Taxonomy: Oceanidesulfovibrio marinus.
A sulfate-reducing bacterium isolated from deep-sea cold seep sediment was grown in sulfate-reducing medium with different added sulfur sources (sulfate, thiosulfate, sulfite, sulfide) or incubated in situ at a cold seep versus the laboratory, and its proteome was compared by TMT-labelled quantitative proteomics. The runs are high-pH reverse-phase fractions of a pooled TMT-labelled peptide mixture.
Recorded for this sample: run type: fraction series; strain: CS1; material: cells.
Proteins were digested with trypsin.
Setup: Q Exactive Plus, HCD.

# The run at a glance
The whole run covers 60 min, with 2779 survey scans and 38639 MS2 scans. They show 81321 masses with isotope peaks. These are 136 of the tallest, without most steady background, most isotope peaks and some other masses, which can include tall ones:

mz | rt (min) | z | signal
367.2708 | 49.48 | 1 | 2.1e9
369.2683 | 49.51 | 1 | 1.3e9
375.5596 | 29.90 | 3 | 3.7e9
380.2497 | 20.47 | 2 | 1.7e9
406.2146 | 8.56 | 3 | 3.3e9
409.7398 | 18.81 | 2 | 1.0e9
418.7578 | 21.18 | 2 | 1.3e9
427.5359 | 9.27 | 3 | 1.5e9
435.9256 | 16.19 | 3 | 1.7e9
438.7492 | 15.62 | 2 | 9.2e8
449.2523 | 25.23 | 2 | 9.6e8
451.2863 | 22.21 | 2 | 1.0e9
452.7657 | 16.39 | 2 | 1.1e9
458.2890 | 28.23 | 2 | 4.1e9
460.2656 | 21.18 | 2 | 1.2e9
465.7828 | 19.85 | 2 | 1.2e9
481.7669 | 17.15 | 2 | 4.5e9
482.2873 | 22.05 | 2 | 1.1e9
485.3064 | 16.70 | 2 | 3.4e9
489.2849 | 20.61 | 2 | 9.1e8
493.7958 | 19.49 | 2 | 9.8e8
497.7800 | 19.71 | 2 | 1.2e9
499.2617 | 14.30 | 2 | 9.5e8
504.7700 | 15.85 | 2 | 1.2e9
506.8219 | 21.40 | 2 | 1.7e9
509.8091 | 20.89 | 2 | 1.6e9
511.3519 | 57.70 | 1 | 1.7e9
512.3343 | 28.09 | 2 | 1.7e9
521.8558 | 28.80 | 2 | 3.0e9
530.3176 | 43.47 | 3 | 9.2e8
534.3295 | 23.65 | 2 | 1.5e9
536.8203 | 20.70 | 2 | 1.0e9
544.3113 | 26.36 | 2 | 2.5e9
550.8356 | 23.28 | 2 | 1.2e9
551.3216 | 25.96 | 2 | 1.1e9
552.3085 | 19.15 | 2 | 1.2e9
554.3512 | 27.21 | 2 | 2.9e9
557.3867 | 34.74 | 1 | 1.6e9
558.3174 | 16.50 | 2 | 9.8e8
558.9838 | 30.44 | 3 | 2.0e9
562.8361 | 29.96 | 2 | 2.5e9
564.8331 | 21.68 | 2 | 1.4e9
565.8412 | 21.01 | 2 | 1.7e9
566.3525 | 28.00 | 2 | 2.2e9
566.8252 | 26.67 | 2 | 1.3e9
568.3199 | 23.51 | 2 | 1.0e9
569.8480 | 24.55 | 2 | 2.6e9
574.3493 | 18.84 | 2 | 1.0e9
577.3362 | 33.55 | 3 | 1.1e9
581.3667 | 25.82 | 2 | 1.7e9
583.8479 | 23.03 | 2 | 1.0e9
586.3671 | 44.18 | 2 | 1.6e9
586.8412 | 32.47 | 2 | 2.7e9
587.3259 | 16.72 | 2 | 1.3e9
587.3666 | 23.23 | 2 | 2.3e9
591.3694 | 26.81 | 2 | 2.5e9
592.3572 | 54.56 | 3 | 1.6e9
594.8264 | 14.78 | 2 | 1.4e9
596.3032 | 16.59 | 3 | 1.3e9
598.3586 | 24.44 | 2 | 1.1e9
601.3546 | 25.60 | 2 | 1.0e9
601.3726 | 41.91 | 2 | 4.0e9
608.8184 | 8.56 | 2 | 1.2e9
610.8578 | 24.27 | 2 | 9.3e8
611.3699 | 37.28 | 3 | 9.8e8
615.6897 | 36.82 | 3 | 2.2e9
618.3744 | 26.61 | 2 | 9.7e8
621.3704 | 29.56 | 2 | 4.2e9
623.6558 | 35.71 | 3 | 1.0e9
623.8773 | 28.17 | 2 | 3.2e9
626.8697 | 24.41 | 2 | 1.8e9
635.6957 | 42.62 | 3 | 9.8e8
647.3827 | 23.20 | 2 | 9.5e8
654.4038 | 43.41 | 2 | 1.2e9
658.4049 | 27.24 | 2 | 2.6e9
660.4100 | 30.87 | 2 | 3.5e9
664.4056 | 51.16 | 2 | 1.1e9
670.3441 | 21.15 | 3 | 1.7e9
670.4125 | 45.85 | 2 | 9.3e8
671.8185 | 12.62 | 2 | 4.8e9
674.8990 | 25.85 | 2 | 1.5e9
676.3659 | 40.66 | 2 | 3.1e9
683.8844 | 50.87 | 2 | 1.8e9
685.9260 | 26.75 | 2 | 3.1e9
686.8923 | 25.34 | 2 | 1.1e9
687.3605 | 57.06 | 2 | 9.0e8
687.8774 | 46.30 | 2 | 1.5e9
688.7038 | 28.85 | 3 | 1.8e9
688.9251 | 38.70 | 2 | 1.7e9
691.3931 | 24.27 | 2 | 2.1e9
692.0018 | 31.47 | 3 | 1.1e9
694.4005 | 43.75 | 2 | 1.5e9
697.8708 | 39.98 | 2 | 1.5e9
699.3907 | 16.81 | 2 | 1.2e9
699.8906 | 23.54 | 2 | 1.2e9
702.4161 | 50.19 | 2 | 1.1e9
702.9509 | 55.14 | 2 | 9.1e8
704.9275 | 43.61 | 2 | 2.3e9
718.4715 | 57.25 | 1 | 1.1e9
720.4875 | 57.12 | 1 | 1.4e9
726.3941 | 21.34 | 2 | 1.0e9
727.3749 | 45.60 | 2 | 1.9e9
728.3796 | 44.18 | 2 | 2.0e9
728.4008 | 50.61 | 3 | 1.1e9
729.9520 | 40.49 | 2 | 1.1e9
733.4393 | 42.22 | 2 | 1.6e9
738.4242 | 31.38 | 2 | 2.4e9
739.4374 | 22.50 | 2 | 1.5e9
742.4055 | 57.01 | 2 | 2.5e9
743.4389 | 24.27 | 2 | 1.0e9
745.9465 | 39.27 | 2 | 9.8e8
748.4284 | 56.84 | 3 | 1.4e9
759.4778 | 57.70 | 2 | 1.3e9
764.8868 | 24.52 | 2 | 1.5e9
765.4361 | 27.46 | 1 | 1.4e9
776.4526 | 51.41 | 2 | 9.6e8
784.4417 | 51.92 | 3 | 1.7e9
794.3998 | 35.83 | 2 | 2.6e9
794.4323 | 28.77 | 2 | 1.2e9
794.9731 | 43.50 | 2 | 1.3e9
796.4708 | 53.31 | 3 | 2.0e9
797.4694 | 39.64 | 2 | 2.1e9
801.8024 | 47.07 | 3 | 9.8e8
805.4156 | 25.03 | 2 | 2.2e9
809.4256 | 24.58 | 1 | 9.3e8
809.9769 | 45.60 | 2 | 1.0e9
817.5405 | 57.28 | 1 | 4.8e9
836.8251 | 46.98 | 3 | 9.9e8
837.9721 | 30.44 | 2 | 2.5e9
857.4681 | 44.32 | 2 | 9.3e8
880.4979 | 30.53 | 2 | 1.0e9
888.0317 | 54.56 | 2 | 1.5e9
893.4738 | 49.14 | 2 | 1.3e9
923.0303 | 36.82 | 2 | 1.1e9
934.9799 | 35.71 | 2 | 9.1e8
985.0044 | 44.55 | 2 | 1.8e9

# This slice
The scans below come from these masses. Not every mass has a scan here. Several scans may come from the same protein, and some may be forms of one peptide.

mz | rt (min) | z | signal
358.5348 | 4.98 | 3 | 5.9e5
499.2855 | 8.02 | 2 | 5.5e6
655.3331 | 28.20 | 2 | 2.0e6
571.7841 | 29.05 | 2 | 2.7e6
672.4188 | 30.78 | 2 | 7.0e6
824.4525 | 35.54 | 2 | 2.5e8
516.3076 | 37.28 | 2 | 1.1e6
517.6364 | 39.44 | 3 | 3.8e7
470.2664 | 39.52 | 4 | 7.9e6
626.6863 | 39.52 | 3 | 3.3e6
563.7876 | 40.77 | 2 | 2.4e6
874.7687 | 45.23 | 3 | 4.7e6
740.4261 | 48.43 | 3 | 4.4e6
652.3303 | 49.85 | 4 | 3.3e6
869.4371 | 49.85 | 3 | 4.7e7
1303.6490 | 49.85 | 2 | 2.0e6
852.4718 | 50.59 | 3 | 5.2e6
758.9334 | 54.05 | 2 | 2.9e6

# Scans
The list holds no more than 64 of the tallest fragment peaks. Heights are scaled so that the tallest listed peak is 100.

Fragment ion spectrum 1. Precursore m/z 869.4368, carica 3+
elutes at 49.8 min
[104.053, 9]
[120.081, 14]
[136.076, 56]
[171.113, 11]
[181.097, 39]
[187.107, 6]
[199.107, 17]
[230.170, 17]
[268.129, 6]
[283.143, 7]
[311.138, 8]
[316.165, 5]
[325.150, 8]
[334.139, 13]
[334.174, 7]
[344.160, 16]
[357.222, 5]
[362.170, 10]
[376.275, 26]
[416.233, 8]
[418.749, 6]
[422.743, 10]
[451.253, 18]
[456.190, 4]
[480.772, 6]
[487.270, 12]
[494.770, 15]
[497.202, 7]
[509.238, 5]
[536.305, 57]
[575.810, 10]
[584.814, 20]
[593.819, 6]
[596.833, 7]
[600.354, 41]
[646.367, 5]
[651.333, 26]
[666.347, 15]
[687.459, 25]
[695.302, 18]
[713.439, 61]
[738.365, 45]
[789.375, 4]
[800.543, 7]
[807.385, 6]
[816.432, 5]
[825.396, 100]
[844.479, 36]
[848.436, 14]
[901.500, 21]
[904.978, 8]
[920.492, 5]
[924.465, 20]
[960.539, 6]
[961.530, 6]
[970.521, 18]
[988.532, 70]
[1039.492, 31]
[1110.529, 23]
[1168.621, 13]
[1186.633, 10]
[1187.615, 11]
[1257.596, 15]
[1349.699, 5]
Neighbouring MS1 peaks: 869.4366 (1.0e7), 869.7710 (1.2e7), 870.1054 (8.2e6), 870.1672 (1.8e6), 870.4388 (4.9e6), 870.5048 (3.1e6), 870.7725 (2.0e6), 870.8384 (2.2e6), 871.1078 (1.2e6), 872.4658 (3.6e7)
Rank 1: [+229.1629]-ADAIIMGSPTYFADVSSDC[+57.0215]K[+229.1629]
P(correct): 99%
Peak annotations: 376.275 y1, 536.305 y2, 651.333 y3, 738.365 y4, 825.396 y5, 924.465 y6, 1039.492 y7, 1110.529 y8, 1257.596 y9, 416.233 b2, 487.270 b3, 600.354 b4, 713.439 b5, 844.479 b6, 901.500 b7, 988.532 b8, 1186.633 b10, 1349.699 b11, 807.385 y5-H2O, 970.521 b8-H2O, 1168.621 b10-H2O, 960.539 a8, 171.113 int(PT-CO), 181.097 int(PT-H2O), 187.107 int(VS), 199.107 int(PT), 283.143 int(YF-CO), 311.138 int(YF), 334.139 int(FAD), 344.160 int(PTY-H2O), 362.170 int(PTY), 497.202 int(YFAD), 509.238 int(PTYF), 695.302 int(PTYFAD), 104.053 immonium M, 120.081 immonium F, 136.076 immonium Y, 230.170 intact tag

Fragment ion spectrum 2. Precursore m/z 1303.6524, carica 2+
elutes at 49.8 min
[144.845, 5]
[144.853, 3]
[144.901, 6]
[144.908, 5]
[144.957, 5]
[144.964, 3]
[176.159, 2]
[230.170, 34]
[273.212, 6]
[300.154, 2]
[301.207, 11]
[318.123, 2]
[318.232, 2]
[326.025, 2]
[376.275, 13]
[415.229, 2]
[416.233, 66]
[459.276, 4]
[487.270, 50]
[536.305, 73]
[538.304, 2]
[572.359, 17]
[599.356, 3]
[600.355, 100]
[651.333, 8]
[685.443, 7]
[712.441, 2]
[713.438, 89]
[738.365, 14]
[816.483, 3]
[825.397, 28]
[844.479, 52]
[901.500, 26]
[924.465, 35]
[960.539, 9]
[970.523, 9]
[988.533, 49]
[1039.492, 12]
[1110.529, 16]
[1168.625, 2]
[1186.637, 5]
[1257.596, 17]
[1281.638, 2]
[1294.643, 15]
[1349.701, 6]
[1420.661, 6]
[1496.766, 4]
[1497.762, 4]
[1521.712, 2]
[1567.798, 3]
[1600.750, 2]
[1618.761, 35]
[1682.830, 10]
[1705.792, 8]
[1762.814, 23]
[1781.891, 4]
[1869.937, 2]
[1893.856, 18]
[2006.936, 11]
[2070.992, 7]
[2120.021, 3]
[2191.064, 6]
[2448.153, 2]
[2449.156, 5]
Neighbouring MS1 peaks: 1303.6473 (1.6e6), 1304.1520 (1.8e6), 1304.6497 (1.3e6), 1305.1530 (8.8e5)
Same neutral mass as scan 1, in a different charge state and at about the same time. Shared peaks include scan 1's y2, y3, y4, y5, y6, y7, y8 and y9.
Rank 1: [+229.1629]-ADAIIMGSPTYFADVSSDC[+57.0215]K[+229.1629]
P(correct): 99%
Peak annotations: 376.275 y1, 536.305 y2, 651.333 y3, 738.365 y4, 825.397 y5, 924.465 y6, 1039.492 y7, 1110.529 y8, 1257.596 y9, 1420.661 y10, 1521.712 y11, 1618.761 y12, 1705.792 y13, 1762.814 y14, 1893.856 y15, 2006.936 y16, 2120.021 y17, 2191.064 y18, 301.207 b1, 416.233 b2, 487.270 b3, 600.355 b4, 713.438 b5, 844.479 b6, 901.500 b7, 988.533 b8, 1186.637 b10, 1349.701 b11, 1496.766 b12, 1567.798 b13, 1682.830 b14, 1781.891 b15, 2070.992 b18, 1600.750 y12-H2O, 970.523 b8-H2O, 1168.625 b10-H2O, 273.212 a1, 459.276 a3, 572.359 a4, 685.443 a5, 816.483 a6, 960.539 a8, 1294.643 prec-H2O^2, 300.154 int(DAI), 230.170 intact tag, 1497.762 b12 isotope

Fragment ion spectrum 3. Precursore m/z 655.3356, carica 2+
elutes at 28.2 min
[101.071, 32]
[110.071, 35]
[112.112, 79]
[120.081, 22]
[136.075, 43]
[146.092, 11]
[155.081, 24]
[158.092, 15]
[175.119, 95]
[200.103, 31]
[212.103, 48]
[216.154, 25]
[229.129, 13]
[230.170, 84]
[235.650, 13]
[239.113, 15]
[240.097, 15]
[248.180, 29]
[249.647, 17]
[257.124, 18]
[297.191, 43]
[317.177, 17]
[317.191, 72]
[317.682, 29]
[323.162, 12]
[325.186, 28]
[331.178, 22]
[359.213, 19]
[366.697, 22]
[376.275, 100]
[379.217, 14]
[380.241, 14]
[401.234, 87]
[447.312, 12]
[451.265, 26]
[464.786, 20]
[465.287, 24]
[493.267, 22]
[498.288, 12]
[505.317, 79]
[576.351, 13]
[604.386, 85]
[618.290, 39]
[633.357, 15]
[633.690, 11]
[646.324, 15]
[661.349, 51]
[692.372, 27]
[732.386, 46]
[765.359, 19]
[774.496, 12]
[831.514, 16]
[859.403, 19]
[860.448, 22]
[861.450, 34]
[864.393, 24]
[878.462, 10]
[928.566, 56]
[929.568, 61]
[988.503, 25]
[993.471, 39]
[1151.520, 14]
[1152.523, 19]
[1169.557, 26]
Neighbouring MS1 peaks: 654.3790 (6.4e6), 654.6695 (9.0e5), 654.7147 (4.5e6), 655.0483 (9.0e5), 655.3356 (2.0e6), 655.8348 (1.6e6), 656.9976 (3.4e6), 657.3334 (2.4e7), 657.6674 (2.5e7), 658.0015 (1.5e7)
Rank 1: [+229.1629]-EGSDFLDAAR
P(correct): 99%
Peak annotations: 175.119 y1, 317.191 y3, 692.372 y6, 359.213 b1, 618.290 b4, 765.359 b5, 993.471 b7, 158.092 y1-NH3, 229.129 y2-NH3, 646.324 prec-H2O^2, 120.081 immonium F, 230.170 intact tag

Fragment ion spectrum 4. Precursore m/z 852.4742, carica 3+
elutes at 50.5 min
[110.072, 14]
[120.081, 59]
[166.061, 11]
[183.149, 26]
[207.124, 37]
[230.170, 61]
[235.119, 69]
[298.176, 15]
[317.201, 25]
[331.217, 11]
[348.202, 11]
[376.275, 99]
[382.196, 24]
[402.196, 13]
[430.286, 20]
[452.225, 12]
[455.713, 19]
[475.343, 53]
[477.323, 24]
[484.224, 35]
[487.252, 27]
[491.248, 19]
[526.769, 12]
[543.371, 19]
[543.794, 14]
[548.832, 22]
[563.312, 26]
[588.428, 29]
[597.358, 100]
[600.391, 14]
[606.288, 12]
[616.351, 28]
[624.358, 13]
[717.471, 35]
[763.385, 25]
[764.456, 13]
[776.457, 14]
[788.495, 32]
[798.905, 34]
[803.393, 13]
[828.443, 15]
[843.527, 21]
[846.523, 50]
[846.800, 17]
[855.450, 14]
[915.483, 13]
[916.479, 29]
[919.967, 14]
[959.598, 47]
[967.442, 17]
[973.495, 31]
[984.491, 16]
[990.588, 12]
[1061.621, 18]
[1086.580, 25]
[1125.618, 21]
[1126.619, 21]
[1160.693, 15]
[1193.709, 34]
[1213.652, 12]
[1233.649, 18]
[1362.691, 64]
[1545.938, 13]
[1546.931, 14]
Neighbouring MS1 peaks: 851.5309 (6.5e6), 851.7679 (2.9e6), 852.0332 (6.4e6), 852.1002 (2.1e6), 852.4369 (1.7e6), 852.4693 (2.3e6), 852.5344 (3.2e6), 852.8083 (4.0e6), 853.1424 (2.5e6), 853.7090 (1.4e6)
Rank 1: [+229.1629]-TC[+57.0215]PNTLGLFEPHLEEIVK[+229.1629]
P(correct): 99%
Peak annotations: 376.275 y1, 475.343 y2, 588.428 y3, 717.471 y4, 959.598 y6, 548.832 y7^2, 1193.709 y8, 597.358 y8^2, 331.217 b1, 491.248 b2, 803.393 b5, 916.479 b6, 973.495 b7, 1086.580 b8, 1233.649 b9, 1362.691 b10, 798.905 b12^2, 855.450 b13^2, 919.967 b14^2, 984.491 b15^2, 846.800 prec-NH3^3, 207.124 int(PH-CO), 235.119 int(PH), 348.202 int(PHL), 487.252 int(LFEP), 606.288 int(PHLEE), 110.072 immonium H, 120.081 immonium F, 230.170 intact tag

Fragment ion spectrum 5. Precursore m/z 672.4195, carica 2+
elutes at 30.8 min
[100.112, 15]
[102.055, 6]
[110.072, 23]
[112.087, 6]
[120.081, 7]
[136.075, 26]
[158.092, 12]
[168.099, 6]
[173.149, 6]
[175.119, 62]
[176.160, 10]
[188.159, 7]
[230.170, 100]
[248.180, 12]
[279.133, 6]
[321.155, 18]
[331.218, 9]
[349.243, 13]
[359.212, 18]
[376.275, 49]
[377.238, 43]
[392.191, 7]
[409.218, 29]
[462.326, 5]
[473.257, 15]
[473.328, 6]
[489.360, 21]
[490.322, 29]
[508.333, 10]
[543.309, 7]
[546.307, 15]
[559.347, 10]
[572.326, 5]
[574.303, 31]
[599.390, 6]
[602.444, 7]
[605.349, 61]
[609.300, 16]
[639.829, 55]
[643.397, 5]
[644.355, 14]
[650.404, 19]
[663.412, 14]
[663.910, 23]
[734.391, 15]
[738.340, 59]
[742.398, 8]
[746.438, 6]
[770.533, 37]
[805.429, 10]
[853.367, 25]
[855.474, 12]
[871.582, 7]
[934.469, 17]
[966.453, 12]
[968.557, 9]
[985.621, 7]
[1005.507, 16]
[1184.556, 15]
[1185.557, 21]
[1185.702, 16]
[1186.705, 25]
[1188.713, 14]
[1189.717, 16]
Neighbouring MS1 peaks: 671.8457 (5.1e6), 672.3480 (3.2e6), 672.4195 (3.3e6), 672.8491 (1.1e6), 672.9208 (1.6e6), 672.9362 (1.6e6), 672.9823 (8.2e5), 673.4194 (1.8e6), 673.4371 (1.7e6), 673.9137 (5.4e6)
Rank 1: [+229.1629]-ENTPAILK[+229.1629]
P(correct): 99%
Peak annotations: 376.275 y1, 489.360 y2, 602.444 y3, 770.533 y5, 871.582 y6, 985.621 y7, 359.212 b1, 473.257 b2, 574.303 b3, 742.398 b5, 855.474 b6, 968.557 b7, 331.218 a1, 546.307 a3, 663.412 prec-H2O^2, 663.910 prec-NH3^2, 102.055 immonium E, 230.170 intact tag

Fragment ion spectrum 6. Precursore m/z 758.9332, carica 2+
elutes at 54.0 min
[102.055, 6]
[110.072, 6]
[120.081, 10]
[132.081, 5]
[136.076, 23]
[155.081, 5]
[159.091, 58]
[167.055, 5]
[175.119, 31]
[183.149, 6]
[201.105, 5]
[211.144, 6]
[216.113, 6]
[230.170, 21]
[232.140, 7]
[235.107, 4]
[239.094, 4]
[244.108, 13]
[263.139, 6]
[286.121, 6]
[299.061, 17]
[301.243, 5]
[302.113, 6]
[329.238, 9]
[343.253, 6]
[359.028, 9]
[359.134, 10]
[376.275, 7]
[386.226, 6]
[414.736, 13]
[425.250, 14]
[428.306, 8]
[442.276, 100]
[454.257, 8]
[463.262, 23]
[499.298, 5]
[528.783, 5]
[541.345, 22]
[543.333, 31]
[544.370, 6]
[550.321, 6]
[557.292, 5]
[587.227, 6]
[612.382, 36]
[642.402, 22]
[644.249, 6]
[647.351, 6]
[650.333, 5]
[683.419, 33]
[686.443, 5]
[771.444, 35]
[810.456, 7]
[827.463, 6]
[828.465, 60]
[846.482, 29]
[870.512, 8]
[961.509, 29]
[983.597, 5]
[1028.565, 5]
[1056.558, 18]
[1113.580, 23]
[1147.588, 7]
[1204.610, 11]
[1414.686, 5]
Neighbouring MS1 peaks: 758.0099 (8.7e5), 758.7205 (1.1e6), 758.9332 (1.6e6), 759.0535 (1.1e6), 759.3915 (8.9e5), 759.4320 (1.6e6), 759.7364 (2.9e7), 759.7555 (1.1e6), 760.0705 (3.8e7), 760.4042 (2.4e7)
Rank 1: [+229.1629]-LEGVLEIPFDR
P(correct): 90%
Peak annotations: 175.119 y1, 647.351 y5, 343.253 b1, 870.512 b6, 983.597 b7, 102.055 immonium E, 120.081 immonium F, 230.170 intact tag

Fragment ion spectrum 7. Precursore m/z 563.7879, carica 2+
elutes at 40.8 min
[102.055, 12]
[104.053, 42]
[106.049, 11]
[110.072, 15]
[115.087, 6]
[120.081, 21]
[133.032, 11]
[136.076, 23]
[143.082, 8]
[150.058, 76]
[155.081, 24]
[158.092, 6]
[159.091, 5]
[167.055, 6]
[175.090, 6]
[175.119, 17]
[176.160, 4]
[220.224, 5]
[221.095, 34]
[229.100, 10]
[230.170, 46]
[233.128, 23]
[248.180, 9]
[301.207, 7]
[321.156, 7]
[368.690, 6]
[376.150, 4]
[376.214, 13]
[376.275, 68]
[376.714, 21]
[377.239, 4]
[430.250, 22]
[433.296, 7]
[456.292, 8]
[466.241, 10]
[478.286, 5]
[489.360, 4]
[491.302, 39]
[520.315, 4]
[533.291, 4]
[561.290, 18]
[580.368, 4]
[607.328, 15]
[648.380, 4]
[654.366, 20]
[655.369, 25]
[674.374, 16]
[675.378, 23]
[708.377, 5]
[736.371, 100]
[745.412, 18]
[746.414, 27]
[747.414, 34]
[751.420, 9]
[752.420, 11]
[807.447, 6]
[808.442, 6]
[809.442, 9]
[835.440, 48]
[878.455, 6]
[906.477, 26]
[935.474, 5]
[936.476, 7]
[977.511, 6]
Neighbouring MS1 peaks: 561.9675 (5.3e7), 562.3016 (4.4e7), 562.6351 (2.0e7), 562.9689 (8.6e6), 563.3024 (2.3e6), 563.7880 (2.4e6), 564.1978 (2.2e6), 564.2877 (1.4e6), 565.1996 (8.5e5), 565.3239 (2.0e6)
Rank 1: [+229.1629]-FTEEVAAM
P(correct): 99%
Peak annotations: 150.058 y1, 221.095 y2, 377.239 b1, 478.286 b2, 607.328 b3, 736.371 b4, 835.440 b5, 906.477 b6, 977.511 b7, 708.377 a4, 807.447 a5, 102.055 immonium E, 104.053 immonium M, 120.081 immonium F, 230.170 intact tag

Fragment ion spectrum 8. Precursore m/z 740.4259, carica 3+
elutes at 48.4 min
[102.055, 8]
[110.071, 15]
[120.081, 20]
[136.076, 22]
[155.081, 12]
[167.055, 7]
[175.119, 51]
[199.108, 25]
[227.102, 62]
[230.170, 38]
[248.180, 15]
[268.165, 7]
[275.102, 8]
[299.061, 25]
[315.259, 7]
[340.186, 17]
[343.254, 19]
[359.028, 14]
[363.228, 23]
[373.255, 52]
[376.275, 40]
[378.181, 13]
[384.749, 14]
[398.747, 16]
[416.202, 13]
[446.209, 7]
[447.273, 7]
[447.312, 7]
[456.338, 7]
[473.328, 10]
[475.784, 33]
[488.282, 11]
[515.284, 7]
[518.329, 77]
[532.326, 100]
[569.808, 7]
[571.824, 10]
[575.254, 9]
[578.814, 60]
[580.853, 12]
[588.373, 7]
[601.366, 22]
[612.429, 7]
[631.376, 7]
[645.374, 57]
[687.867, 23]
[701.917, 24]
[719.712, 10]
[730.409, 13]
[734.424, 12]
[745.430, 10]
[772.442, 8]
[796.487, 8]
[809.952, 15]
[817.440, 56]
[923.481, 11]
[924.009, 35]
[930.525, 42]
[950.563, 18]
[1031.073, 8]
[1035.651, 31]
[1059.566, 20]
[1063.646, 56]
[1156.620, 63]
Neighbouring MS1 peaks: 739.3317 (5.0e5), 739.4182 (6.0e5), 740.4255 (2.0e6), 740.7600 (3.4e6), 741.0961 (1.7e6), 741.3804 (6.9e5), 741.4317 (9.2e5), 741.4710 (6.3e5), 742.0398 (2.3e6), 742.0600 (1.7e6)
Rank 1: [+229.1629]-LRPEAPGLPELSELDVVR
P(correct): 99%
Peak annotations: 175.119 y1, 373.255 y3, 488.282 y4, 601.366 y5, 730.409 y6, 817.440 y7, 930.525 y8, 1059.566 y9, 1156.620 y10, 578.814 y10^2, 343.254 b1, 363.228 b4^2, 796.487 b5, 398.747 b5^2, 447.273 b6^2, 950.563 b7, 475.784 b7^2, 1063.646 b8, 532.326 b8^2, 580.853 b9^2, 645.374 b10^2, 701.917 b11^2, 745.430 b12^2, 809.952 b13^2, 924.009 b15^2, 569.808 y10-H2O^2, 315.259 a1, 1035.651 a8, 734.424 prec-H2O^3, 155.081 int(PG), 199.108 int(PE-CO), 227.102 int(PE), 268.165 int(PGL), 340.186 int(LPE), 102.055 immonium E, 230.170 intact tag

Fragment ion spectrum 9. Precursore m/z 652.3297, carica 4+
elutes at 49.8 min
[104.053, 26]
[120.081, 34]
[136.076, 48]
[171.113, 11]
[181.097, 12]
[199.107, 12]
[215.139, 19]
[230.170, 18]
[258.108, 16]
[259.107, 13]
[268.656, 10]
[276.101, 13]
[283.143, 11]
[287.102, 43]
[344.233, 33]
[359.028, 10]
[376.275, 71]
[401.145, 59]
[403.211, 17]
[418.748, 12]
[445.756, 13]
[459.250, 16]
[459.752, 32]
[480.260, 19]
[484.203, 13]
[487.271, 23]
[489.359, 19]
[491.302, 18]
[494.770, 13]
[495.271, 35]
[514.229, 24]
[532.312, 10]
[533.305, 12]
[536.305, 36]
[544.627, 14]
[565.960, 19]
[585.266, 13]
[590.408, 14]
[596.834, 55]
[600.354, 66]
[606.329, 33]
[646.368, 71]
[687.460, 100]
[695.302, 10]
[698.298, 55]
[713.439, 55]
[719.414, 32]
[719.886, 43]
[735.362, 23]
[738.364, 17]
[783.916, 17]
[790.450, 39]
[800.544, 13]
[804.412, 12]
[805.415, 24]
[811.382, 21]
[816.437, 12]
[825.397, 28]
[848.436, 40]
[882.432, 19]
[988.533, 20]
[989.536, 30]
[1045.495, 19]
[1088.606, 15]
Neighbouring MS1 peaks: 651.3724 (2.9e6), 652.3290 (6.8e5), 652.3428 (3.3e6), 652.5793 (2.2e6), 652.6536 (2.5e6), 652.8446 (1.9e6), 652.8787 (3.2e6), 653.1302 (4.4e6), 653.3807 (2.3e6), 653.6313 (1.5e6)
Same neutral mass as scan 2, at another charge and at about the same time. The peaks in common include that scan's b3, b4, b5, b8, y1, y2, y4 and y5.
Rank 1: [+229.1629]-ADAIIMGSPTYFADVSSDC[+57.0215]K[+229.1629]
P(correct): 90%
Peak annotations: 376.275 y1, 536.305 y2, 268.656 y2^2, 738.364 y4, 825.397 y5, 487.271 b3, 600.354 b4, 713.439 b5, 988.533 b8, 276.101 int(MGS), 695.302 int(PTYFAD), 104.053 immonium M, 120.081 immonium F, 136.076 immonium Y, 230.170 intact tag

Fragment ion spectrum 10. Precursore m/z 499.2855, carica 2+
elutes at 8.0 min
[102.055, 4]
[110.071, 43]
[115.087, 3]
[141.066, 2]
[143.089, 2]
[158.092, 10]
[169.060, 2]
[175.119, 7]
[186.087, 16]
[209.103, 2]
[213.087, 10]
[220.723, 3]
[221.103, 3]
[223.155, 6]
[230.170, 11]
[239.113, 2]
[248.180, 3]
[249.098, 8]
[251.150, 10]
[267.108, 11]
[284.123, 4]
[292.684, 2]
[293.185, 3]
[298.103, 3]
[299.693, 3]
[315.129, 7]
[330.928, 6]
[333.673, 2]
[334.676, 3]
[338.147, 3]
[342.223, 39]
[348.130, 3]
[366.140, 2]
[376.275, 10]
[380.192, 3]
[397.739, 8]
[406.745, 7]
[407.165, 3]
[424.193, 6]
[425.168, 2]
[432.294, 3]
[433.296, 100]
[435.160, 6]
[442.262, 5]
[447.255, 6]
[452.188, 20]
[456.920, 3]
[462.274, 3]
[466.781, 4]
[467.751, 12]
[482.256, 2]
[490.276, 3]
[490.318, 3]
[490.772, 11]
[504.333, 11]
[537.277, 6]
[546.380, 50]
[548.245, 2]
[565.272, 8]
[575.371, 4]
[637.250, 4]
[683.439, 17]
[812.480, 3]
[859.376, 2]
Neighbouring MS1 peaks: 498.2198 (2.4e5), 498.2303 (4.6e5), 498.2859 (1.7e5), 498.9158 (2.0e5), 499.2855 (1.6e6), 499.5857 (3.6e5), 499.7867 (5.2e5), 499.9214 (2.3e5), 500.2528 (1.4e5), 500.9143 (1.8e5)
Rank 1: NAEHLGK[+229.1629]
P(correct): 99%
Peak annotations: 376.275 y1, 433.296 y2, 546.380 y3, 683.439 y4, 342.223 y4^2, 812.480 y5, 406.745 y5^2, 442.262 y6^2, 186.087 b2, 315.129 b3, 452.188 b4, 565.272 b5, 397.739 y5-H2O^2, 169.060 b2-NH3, 298.103 b3-NH3, 435.160 b4-NH3, 548.245 b5-NH3, 158.092 a2, 424.193 a4, 537.277 a5, 490.276 prec-H2O^2, 490.772 prec-NH3^2, 223.155 int(HL-CO), 239.113 int(EH-CO), 249.098 int(EH-H2O), 251.150 int(HL), 267.108 int(EH), 338.147 int(AEH), 380.192 int(EHL), 102.055 immonium E, 110.071 immonium H, 230.170 intact tag

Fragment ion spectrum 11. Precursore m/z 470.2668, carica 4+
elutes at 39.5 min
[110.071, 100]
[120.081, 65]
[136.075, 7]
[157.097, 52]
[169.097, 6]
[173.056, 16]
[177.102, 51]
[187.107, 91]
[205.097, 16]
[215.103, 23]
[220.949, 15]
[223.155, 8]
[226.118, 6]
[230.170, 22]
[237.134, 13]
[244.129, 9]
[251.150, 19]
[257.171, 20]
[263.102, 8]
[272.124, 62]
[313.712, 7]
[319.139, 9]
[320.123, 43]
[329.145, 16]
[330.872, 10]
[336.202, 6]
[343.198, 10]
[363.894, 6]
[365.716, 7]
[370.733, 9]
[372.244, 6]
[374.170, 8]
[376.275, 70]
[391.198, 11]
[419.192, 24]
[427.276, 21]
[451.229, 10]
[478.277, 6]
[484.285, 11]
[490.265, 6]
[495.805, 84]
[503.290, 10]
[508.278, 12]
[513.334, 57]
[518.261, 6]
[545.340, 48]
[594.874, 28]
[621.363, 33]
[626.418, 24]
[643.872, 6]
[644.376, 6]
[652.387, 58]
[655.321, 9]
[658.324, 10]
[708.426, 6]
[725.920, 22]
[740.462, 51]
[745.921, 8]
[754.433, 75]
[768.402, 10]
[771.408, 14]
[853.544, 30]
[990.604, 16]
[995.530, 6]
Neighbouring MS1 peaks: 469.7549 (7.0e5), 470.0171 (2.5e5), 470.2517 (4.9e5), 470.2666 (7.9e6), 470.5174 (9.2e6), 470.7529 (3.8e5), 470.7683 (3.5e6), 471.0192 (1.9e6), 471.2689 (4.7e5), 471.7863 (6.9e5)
Rank 1: VGDVGFDVVHLNLHK[+229.1629]
P(correct): 99%
Peak annotations: 376.275 y1, 513.334 y2, 257.171 y2^2, 626.418 y3, 313.712 y3^2, 740.462 y4, 370.733 y4^2, 853.544 y5, 427.276 y5^2, 990.604 y6, 495.805 y6^2, 330.872 y6^3, 545.340 y7^2, 363.894 y7^3, 594.874 y8^2, 652.387 y9^2, 725.920 y10^2, 484.285 y10^3, 754.433 y11^2, 503.290 y11^3, 157.097 b2, 272.124 b3, 643.872 y9-NH3^2, 745.921 y11-NH3^2, 244.129 a3, 173.056 int(GD), 177.102 int(GF-CO), 187.107 int(DV-CO), 205.097 int(GF), 215.103 int(DV), 223.155 int(HL-CO), 237.134 int(VH), 251.150 int(HL), 263.102 int(FD), 320.123 int(GFD), 329.145 int(GDVG), 336.202 int(VVH), 419.192 int(DVGF), 451.229 int(DVVH), 478.277 int(HLNL), 110.071 immonium H, 120.081 immonium F, 230.170 intact tag, 644.376 y9-NH3^2 isotope

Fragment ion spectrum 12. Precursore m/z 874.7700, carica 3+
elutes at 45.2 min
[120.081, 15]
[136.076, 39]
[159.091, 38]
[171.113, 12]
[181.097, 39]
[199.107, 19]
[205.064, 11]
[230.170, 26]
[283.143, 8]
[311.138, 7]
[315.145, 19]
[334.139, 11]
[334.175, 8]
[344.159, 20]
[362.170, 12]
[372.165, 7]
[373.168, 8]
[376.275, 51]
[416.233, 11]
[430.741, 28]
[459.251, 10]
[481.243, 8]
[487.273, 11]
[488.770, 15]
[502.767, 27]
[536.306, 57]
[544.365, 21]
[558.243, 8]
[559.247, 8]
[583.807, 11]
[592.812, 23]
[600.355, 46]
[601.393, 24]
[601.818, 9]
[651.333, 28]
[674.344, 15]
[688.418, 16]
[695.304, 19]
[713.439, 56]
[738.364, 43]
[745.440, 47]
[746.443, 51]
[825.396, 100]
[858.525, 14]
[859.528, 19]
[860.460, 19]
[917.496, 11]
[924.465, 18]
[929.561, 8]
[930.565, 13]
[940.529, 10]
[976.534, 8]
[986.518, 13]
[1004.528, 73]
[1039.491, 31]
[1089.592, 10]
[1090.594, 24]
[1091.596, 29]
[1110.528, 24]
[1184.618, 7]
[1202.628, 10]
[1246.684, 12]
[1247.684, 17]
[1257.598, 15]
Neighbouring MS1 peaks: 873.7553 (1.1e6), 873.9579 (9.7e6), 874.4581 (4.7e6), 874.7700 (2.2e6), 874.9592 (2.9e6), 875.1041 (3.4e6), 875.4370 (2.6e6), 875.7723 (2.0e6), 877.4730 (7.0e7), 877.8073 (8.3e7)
Compared with scan 2, the neutral mass is about 16.00 Da heavier. The peaks in common include that scan's y2, y3, y4, y5, y6, y7, y8 and y9. Moved by the same mass: scan 2's b7 to 917.496, b8 to 1004.528, b10 to 1202.628.
Rank 1: [+229.1629]-ADAIIM[+15.9949]GSPTYFADVSSDC[+57.0215]K[+229.1629]
P(correct): 99%
Peak annotations: 376.275 y1, 536.306 y2, 651.333 y3, 738.364 y4, 825.396 y5, 924.465 y6, 1039.491 y7, 1110.528 y8, 1257.598 y9, 416.233 b2, 487.273 b3, 600.355 b4, 713.439 b5, 917.496 b7, 1004.528 b8, 1202.628 b10, 940.529 b8-CH4SO, 986.518 b8-H2O, 1184.618 b10-H2O, 976.534 a8, 171.113 int(PT-CO), 181.097 int(PT-H2O), 199.107 int(PT), 205.064 int(M[+15.9949]G), 283.143 int(YF-CO), 311.138 int(YF), 334.139 int(FAD), 344.159 int(PTY-H2O), 362.170 int(PTY), 373.168 int(ADVS), 695.304 int(PTYFAD), 120.081 immonium F, 136.076 immonium Y, 230.170 intact tag

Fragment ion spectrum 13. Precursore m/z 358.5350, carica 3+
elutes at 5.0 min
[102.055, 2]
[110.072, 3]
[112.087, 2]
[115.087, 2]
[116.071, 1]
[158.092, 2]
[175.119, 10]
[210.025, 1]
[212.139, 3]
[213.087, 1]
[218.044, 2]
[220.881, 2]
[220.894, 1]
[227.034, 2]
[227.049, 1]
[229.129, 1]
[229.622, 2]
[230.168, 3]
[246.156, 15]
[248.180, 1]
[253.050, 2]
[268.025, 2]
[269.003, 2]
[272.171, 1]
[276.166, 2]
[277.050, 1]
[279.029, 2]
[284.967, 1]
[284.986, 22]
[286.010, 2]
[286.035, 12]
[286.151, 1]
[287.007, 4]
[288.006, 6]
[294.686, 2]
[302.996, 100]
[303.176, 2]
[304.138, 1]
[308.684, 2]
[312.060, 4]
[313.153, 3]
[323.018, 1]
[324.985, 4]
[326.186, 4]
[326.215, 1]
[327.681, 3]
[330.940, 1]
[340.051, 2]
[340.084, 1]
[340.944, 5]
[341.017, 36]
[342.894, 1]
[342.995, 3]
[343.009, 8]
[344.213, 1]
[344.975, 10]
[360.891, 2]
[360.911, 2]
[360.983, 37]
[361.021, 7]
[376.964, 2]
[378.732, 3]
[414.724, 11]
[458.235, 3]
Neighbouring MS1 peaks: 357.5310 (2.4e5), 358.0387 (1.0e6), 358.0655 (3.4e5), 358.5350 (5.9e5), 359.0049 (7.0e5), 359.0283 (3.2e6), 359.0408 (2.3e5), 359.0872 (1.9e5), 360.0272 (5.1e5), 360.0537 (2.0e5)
Rank 1: [+229.1629]-RTEPDAR
P(correct): 80%
Peak annotations: 175.119 y1, 246.156 y2, 458.235 y4, 229.622 y4^2, 308.684 b3^2, 414.724 b5^2, 158.092 y1-NH3, 229.129 y2-NH3, 102.055 immonium E, 112.087 immonium R-NH3, 230.168 intact tag

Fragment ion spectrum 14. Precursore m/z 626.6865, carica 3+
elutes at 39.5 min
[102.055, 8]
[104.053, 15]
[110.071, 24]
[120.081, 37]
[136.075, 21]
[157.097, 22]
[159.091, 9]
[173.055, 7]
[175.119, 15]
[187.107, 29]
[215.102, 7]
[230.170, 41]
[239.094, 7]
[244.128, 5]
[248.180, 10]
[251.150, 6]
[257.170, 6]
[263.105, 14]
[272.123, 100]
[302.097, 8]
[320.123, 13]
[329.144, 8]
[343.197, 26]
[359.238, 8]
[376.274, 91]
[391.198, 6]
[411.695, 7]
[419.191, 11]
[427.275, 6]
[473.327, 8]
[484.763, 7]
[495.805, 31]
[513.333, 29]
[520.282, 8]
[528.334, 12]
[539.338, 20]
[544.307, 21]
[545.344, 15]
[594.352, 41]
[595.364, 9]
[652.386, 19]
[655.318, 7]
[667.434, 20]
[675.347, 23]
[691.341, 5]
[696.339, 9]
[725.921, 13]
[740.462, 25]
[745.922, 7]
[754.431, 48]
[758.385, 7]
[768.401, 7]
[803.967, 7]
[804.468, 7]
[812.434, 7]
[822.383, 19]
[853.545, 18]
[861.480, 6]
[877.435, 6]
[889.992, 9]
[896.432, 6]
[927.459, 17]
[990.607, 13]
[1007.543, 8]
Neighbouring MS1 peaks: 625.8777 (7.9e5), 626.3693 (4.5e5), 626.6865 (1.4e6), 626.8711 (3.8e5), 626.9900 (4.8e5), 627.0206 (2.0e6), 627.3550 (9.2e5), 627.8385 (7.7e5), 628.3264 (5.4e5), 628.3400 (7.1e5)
Same neutral mass as scan 11, at another charge and at about the same time. Recurring here: scan 11's y5, y5^2, y6, y6^2, y7^2, y9^2, y10^2 and y11^2.
Rank 1: VGDVGFDVVHLNLHK[+229.1629]
P(correct): 99%
Peak annotations: 376.274 y1, 513.333 y2, 257.170 y2^2, 740.462 y4, 853.545 y5, 427.275 y5^2, 990.607 y6, 495.805 y6^2, 545.344 y7^2, 652.386 y9^2, 725.921 y10^2, 754.431 y11^2, 803.967 y12^2, 861.480 y13^2, 889.992 y14^2, 157.097 b2, 272.123 b3, 745.922 y11-NH3^2, 244.128 a3, 173.055 int(GD), 187.107 int(DV-CO), 215.102 int(DV), 251.150 int(HL), 320.123 int(GFD), 329.144 int(GDVG), 419.191 int(DVGF), 110.071 immonium H, 120.081 immonium F, 230.170 intact tag, 804.468 y12^2 isotope

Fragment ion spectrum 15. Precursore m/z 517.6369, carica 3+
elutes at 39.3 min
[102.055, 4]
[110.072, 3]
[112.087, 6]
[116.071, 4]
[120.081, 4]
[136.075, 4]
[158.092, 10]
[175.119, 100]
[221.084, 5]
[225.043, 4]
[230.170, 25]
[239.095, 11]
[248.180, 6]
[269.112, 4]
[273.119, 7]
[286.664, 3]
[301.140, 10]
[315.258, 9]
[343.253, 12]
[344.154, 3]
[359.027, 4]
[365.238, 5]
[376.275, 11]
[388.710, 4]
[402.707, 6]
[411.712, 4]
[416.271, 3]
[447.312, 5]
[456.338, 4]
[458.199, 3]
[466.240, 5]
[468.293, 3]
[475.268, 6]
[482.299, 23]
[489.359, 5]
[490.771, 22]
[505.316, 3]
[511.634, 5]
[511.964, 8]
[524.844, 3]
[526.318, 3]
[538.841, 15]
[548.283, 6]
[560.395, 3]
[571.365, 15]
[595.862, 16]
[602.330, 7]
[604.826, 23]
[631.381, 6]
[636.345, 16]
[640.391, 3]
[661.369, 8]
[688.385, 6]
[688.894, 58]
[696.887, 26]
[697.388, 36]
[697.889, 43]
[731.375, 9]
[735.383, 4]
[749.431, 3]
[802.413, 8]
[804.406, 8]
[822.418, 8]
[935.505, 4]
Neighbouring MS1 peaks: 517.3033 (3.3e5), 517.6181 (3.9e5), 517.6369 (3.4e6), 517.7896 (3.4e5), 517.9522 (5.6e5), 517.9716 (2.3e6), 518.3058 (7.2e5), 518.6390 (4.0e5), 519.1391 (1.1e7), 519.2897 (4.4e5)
Rank 1: unknown
Seems to contain ions of: [+229.1629]-GSLDEALGLYQR [z=3] - 175.119 y1, 466.240 y3, 602.330 b4, 636.345 y5, 731.375 b5, 749.431 y6, 802.413 b6

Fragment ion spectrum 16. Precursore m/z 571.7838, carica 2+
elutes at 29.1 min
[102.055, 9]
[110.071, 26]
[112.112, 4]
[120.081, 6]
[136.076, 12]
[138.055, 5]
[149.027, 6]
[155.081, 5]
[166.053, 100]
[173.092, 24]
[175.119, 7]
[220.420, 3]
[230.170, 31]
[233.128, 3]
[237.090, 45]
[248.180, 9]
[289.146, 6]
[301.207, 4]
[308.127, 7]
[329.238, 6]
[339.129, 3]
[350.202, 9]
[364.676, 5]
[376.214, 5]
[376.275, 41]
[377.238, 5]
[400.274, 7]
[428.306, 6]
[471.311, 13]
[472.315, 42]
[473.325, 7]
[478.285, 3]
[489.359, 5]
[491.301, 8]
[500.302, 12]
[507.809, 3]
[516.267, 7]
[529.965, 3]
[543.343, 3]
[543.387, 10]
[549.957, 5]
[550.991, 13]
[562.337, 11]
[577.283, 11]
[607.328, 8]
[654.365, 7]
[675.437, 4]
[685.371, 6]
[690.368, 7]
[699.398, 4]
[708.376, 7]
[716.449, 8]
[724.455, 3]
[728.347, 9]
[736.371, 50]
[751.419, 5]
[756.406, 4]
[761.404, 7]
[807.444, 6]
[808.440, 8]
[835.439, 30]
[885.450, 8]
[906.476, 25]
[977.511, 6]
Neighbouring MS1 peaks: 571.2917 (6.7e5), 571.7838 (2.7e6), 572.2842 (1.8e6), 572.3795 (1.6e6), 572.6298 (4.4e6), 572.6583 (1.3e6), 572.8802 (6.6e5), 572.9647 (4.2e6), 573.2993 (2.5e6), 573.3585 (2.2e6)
Relative to scan 7, this peptide measures about 15.99 Da heavier. The peaks in common include that scan's b1, b2, b3, b4, b5, b6 and b7. Moved by the same mass: scan 7's y1 to 166.053, y2 to 237.090.
Rank 1: [+229.1629]-FTEEVAAM[+15.9949]
P(correct): 99%
Peak annotations: 166.053 y1, 237.090 y2, 308.127 y3, 377.238 b1, 478.285 b2, 607.328 b3, 736.371 b4, 835.439 b5, 906.476 b6, 977.511 b7, 173.092 y2-CH4SO, 708.376 a4, 807.444 a5, 102.055 immonium E, 120.081 immonium F, 230.170 intact tag

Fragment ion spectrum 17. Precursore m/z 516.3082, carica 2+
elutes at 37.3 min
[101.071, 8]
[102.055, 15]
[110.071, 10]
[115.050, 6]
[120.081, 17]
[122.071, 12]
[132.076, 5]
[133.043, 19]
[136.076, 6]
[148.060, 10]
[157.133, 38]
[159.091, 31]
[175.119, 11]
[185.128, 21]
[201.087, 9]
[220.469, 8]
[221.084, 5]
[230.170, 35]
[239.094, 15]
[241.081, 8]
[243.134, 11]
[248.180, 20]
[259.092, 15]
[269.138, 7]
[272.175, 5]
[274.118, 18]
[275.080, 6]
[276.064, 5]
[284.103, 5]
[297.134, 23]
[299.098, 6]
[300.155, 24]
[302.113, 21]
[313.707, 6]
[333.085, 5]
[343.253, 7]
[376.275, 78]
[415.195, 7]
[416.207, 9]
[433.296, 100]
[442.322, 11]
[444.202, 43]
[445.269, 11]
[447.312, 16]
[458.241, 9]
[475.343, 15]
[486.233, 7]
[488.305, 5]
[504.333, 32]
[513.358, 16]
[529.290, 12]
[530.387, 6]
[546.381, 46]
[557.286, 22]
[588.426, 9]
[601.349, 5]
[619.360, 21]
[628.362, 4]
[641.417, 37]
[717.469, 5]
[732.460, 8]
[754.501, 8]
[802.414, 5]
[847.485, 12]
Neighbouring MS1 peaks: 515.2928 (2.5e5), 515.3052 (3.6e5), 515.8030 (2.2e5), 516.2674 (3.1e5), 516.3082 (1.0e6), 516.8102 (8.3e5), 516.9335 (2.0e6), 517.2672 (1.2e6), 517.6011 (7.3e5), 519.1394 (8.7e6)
Rank 1: AIDWLGK[+229.1629]
P(correct): 98%
Peak annotations: 376.275 y1, 433.296 y2, 546.381 y3, 732.460 y4, 847.485 y5, 185.128 b2, 300.155 b3, 486.233 b4, 157.133 a2, 458.241 a4, 415.195 int(IDW), 159.091 immonium W, 230.170 intact tag

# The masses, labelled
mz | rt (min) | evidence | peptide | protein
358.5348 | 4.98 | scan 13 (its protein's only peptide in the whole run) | [+229.1629]-RTEPDAR (uncertain) | nadD, if the peptide is right (rests on one peptide)
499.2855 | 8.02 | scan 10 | NAEHLGK[+229.1629] | Flavodoxin family protein (A0A6P1ZI48)
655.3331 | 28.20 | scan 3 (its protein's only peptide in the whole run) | [+229.1629]-EGSDFLDAAR | FAD-binding protein (A0ABX6NB15) (rests on one peptide)
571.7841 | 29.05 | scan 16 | [+229.1629]-FTEEVAAM[+15.9949] | glycine dehydrogenase (aminomethyl-transferring) (A0ABX6NFY4)
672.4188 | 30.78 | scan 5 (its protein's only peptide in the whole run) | [+229.1629]-ENTPAILK[+229.1629] | C4-dicarboxylate ABC transporter permease (A0A6P1ZH75) (rests on one peptide)
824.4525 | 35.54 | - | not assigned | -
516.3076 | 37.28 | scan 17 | AIDWLGK[+229.1629] | Flavodoxin family protein (A0A6P1ZI48)
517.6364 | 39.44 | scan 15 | not assigned | -
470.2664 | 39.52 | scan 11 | VGDVGFDVVHLNLHK[+229.1629] | glycine dehydrogenase (aminomethyl-transferring) (A0ABX6NFY4)
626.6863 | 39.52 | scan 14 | VGDVGFDVVHLNLHK[+229.1629] | glycine dehydrogenase (aminomethyl-transferring) (A0ABX6NFY4)
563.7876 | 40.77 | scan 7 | [+229.1629]-FTEEVAAM | glycine dehydrogenase (aminomethyl-transferring) (A0ABX6NFY4)
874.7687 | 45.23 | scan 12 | [+229.1629]-ADAIIM[+15.9949]GSPTYFADVSSDC[+57.0215]K[+229.1629] | Flavodoxin family protein (A0A6P1ZI48)
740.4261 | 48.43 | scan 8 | [+229.1629]-LRPEAPGLPELSELDVVR | glycine dehydrogenase (aminomethyl-transferring) (A0ABX6NFY4)
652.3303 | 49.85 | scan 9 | [+229.1629]-ADAIIMGSPTYFADVSSDC[+57.0215]K[+229.1629] | Flavodoxin family protein (A0A6P1ZI48)
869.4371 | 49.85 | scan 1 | [+229.1629]-ADAIIMGSPTYFADVSSDC[+57.0215]K[+229.1629] | Flavodoxin family protein (A0A6P1ZI48)
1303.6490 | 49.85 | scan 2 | [+229.1629]-ADAIIMGSPTYFADVSSDC[+57.0215]K[+229.1629] | Flavodoxin family protein (A0A6P1ZI48)
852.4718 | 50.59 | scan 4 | [+229.1629]-TC[+57.0215]PNTLGLFEPHLEEIVK[+229.1629] | glycine dehydrogenase (aminomethyl-transferring) (A0ABX6NFY4)
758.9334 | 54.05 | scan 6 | [+229.1629]-LEGVLEIPFDR | glycine dehydrogenase (aminomethyl-transferring) (A0ABX6NFY4)

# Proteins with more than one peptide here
- Scans 1, 2, 9, 10, 12 and 17: 3 peptides of Flavodoxin family protein (DQK91_06290, A0A6P1ZI48). These scans cover residues 78-97 and 174-187 of its 203 residues.
- Scans 4, 6, 7, 8, 11, 14 and 16: 5 peptides of glycine dehydrogenase (aminomethyl-transferring) (E8L03_06065, A0ABX6NFY4). These scans cover residues 33-50, 80-87, 212-229, 254-268 and 362-372 of its 484 residues.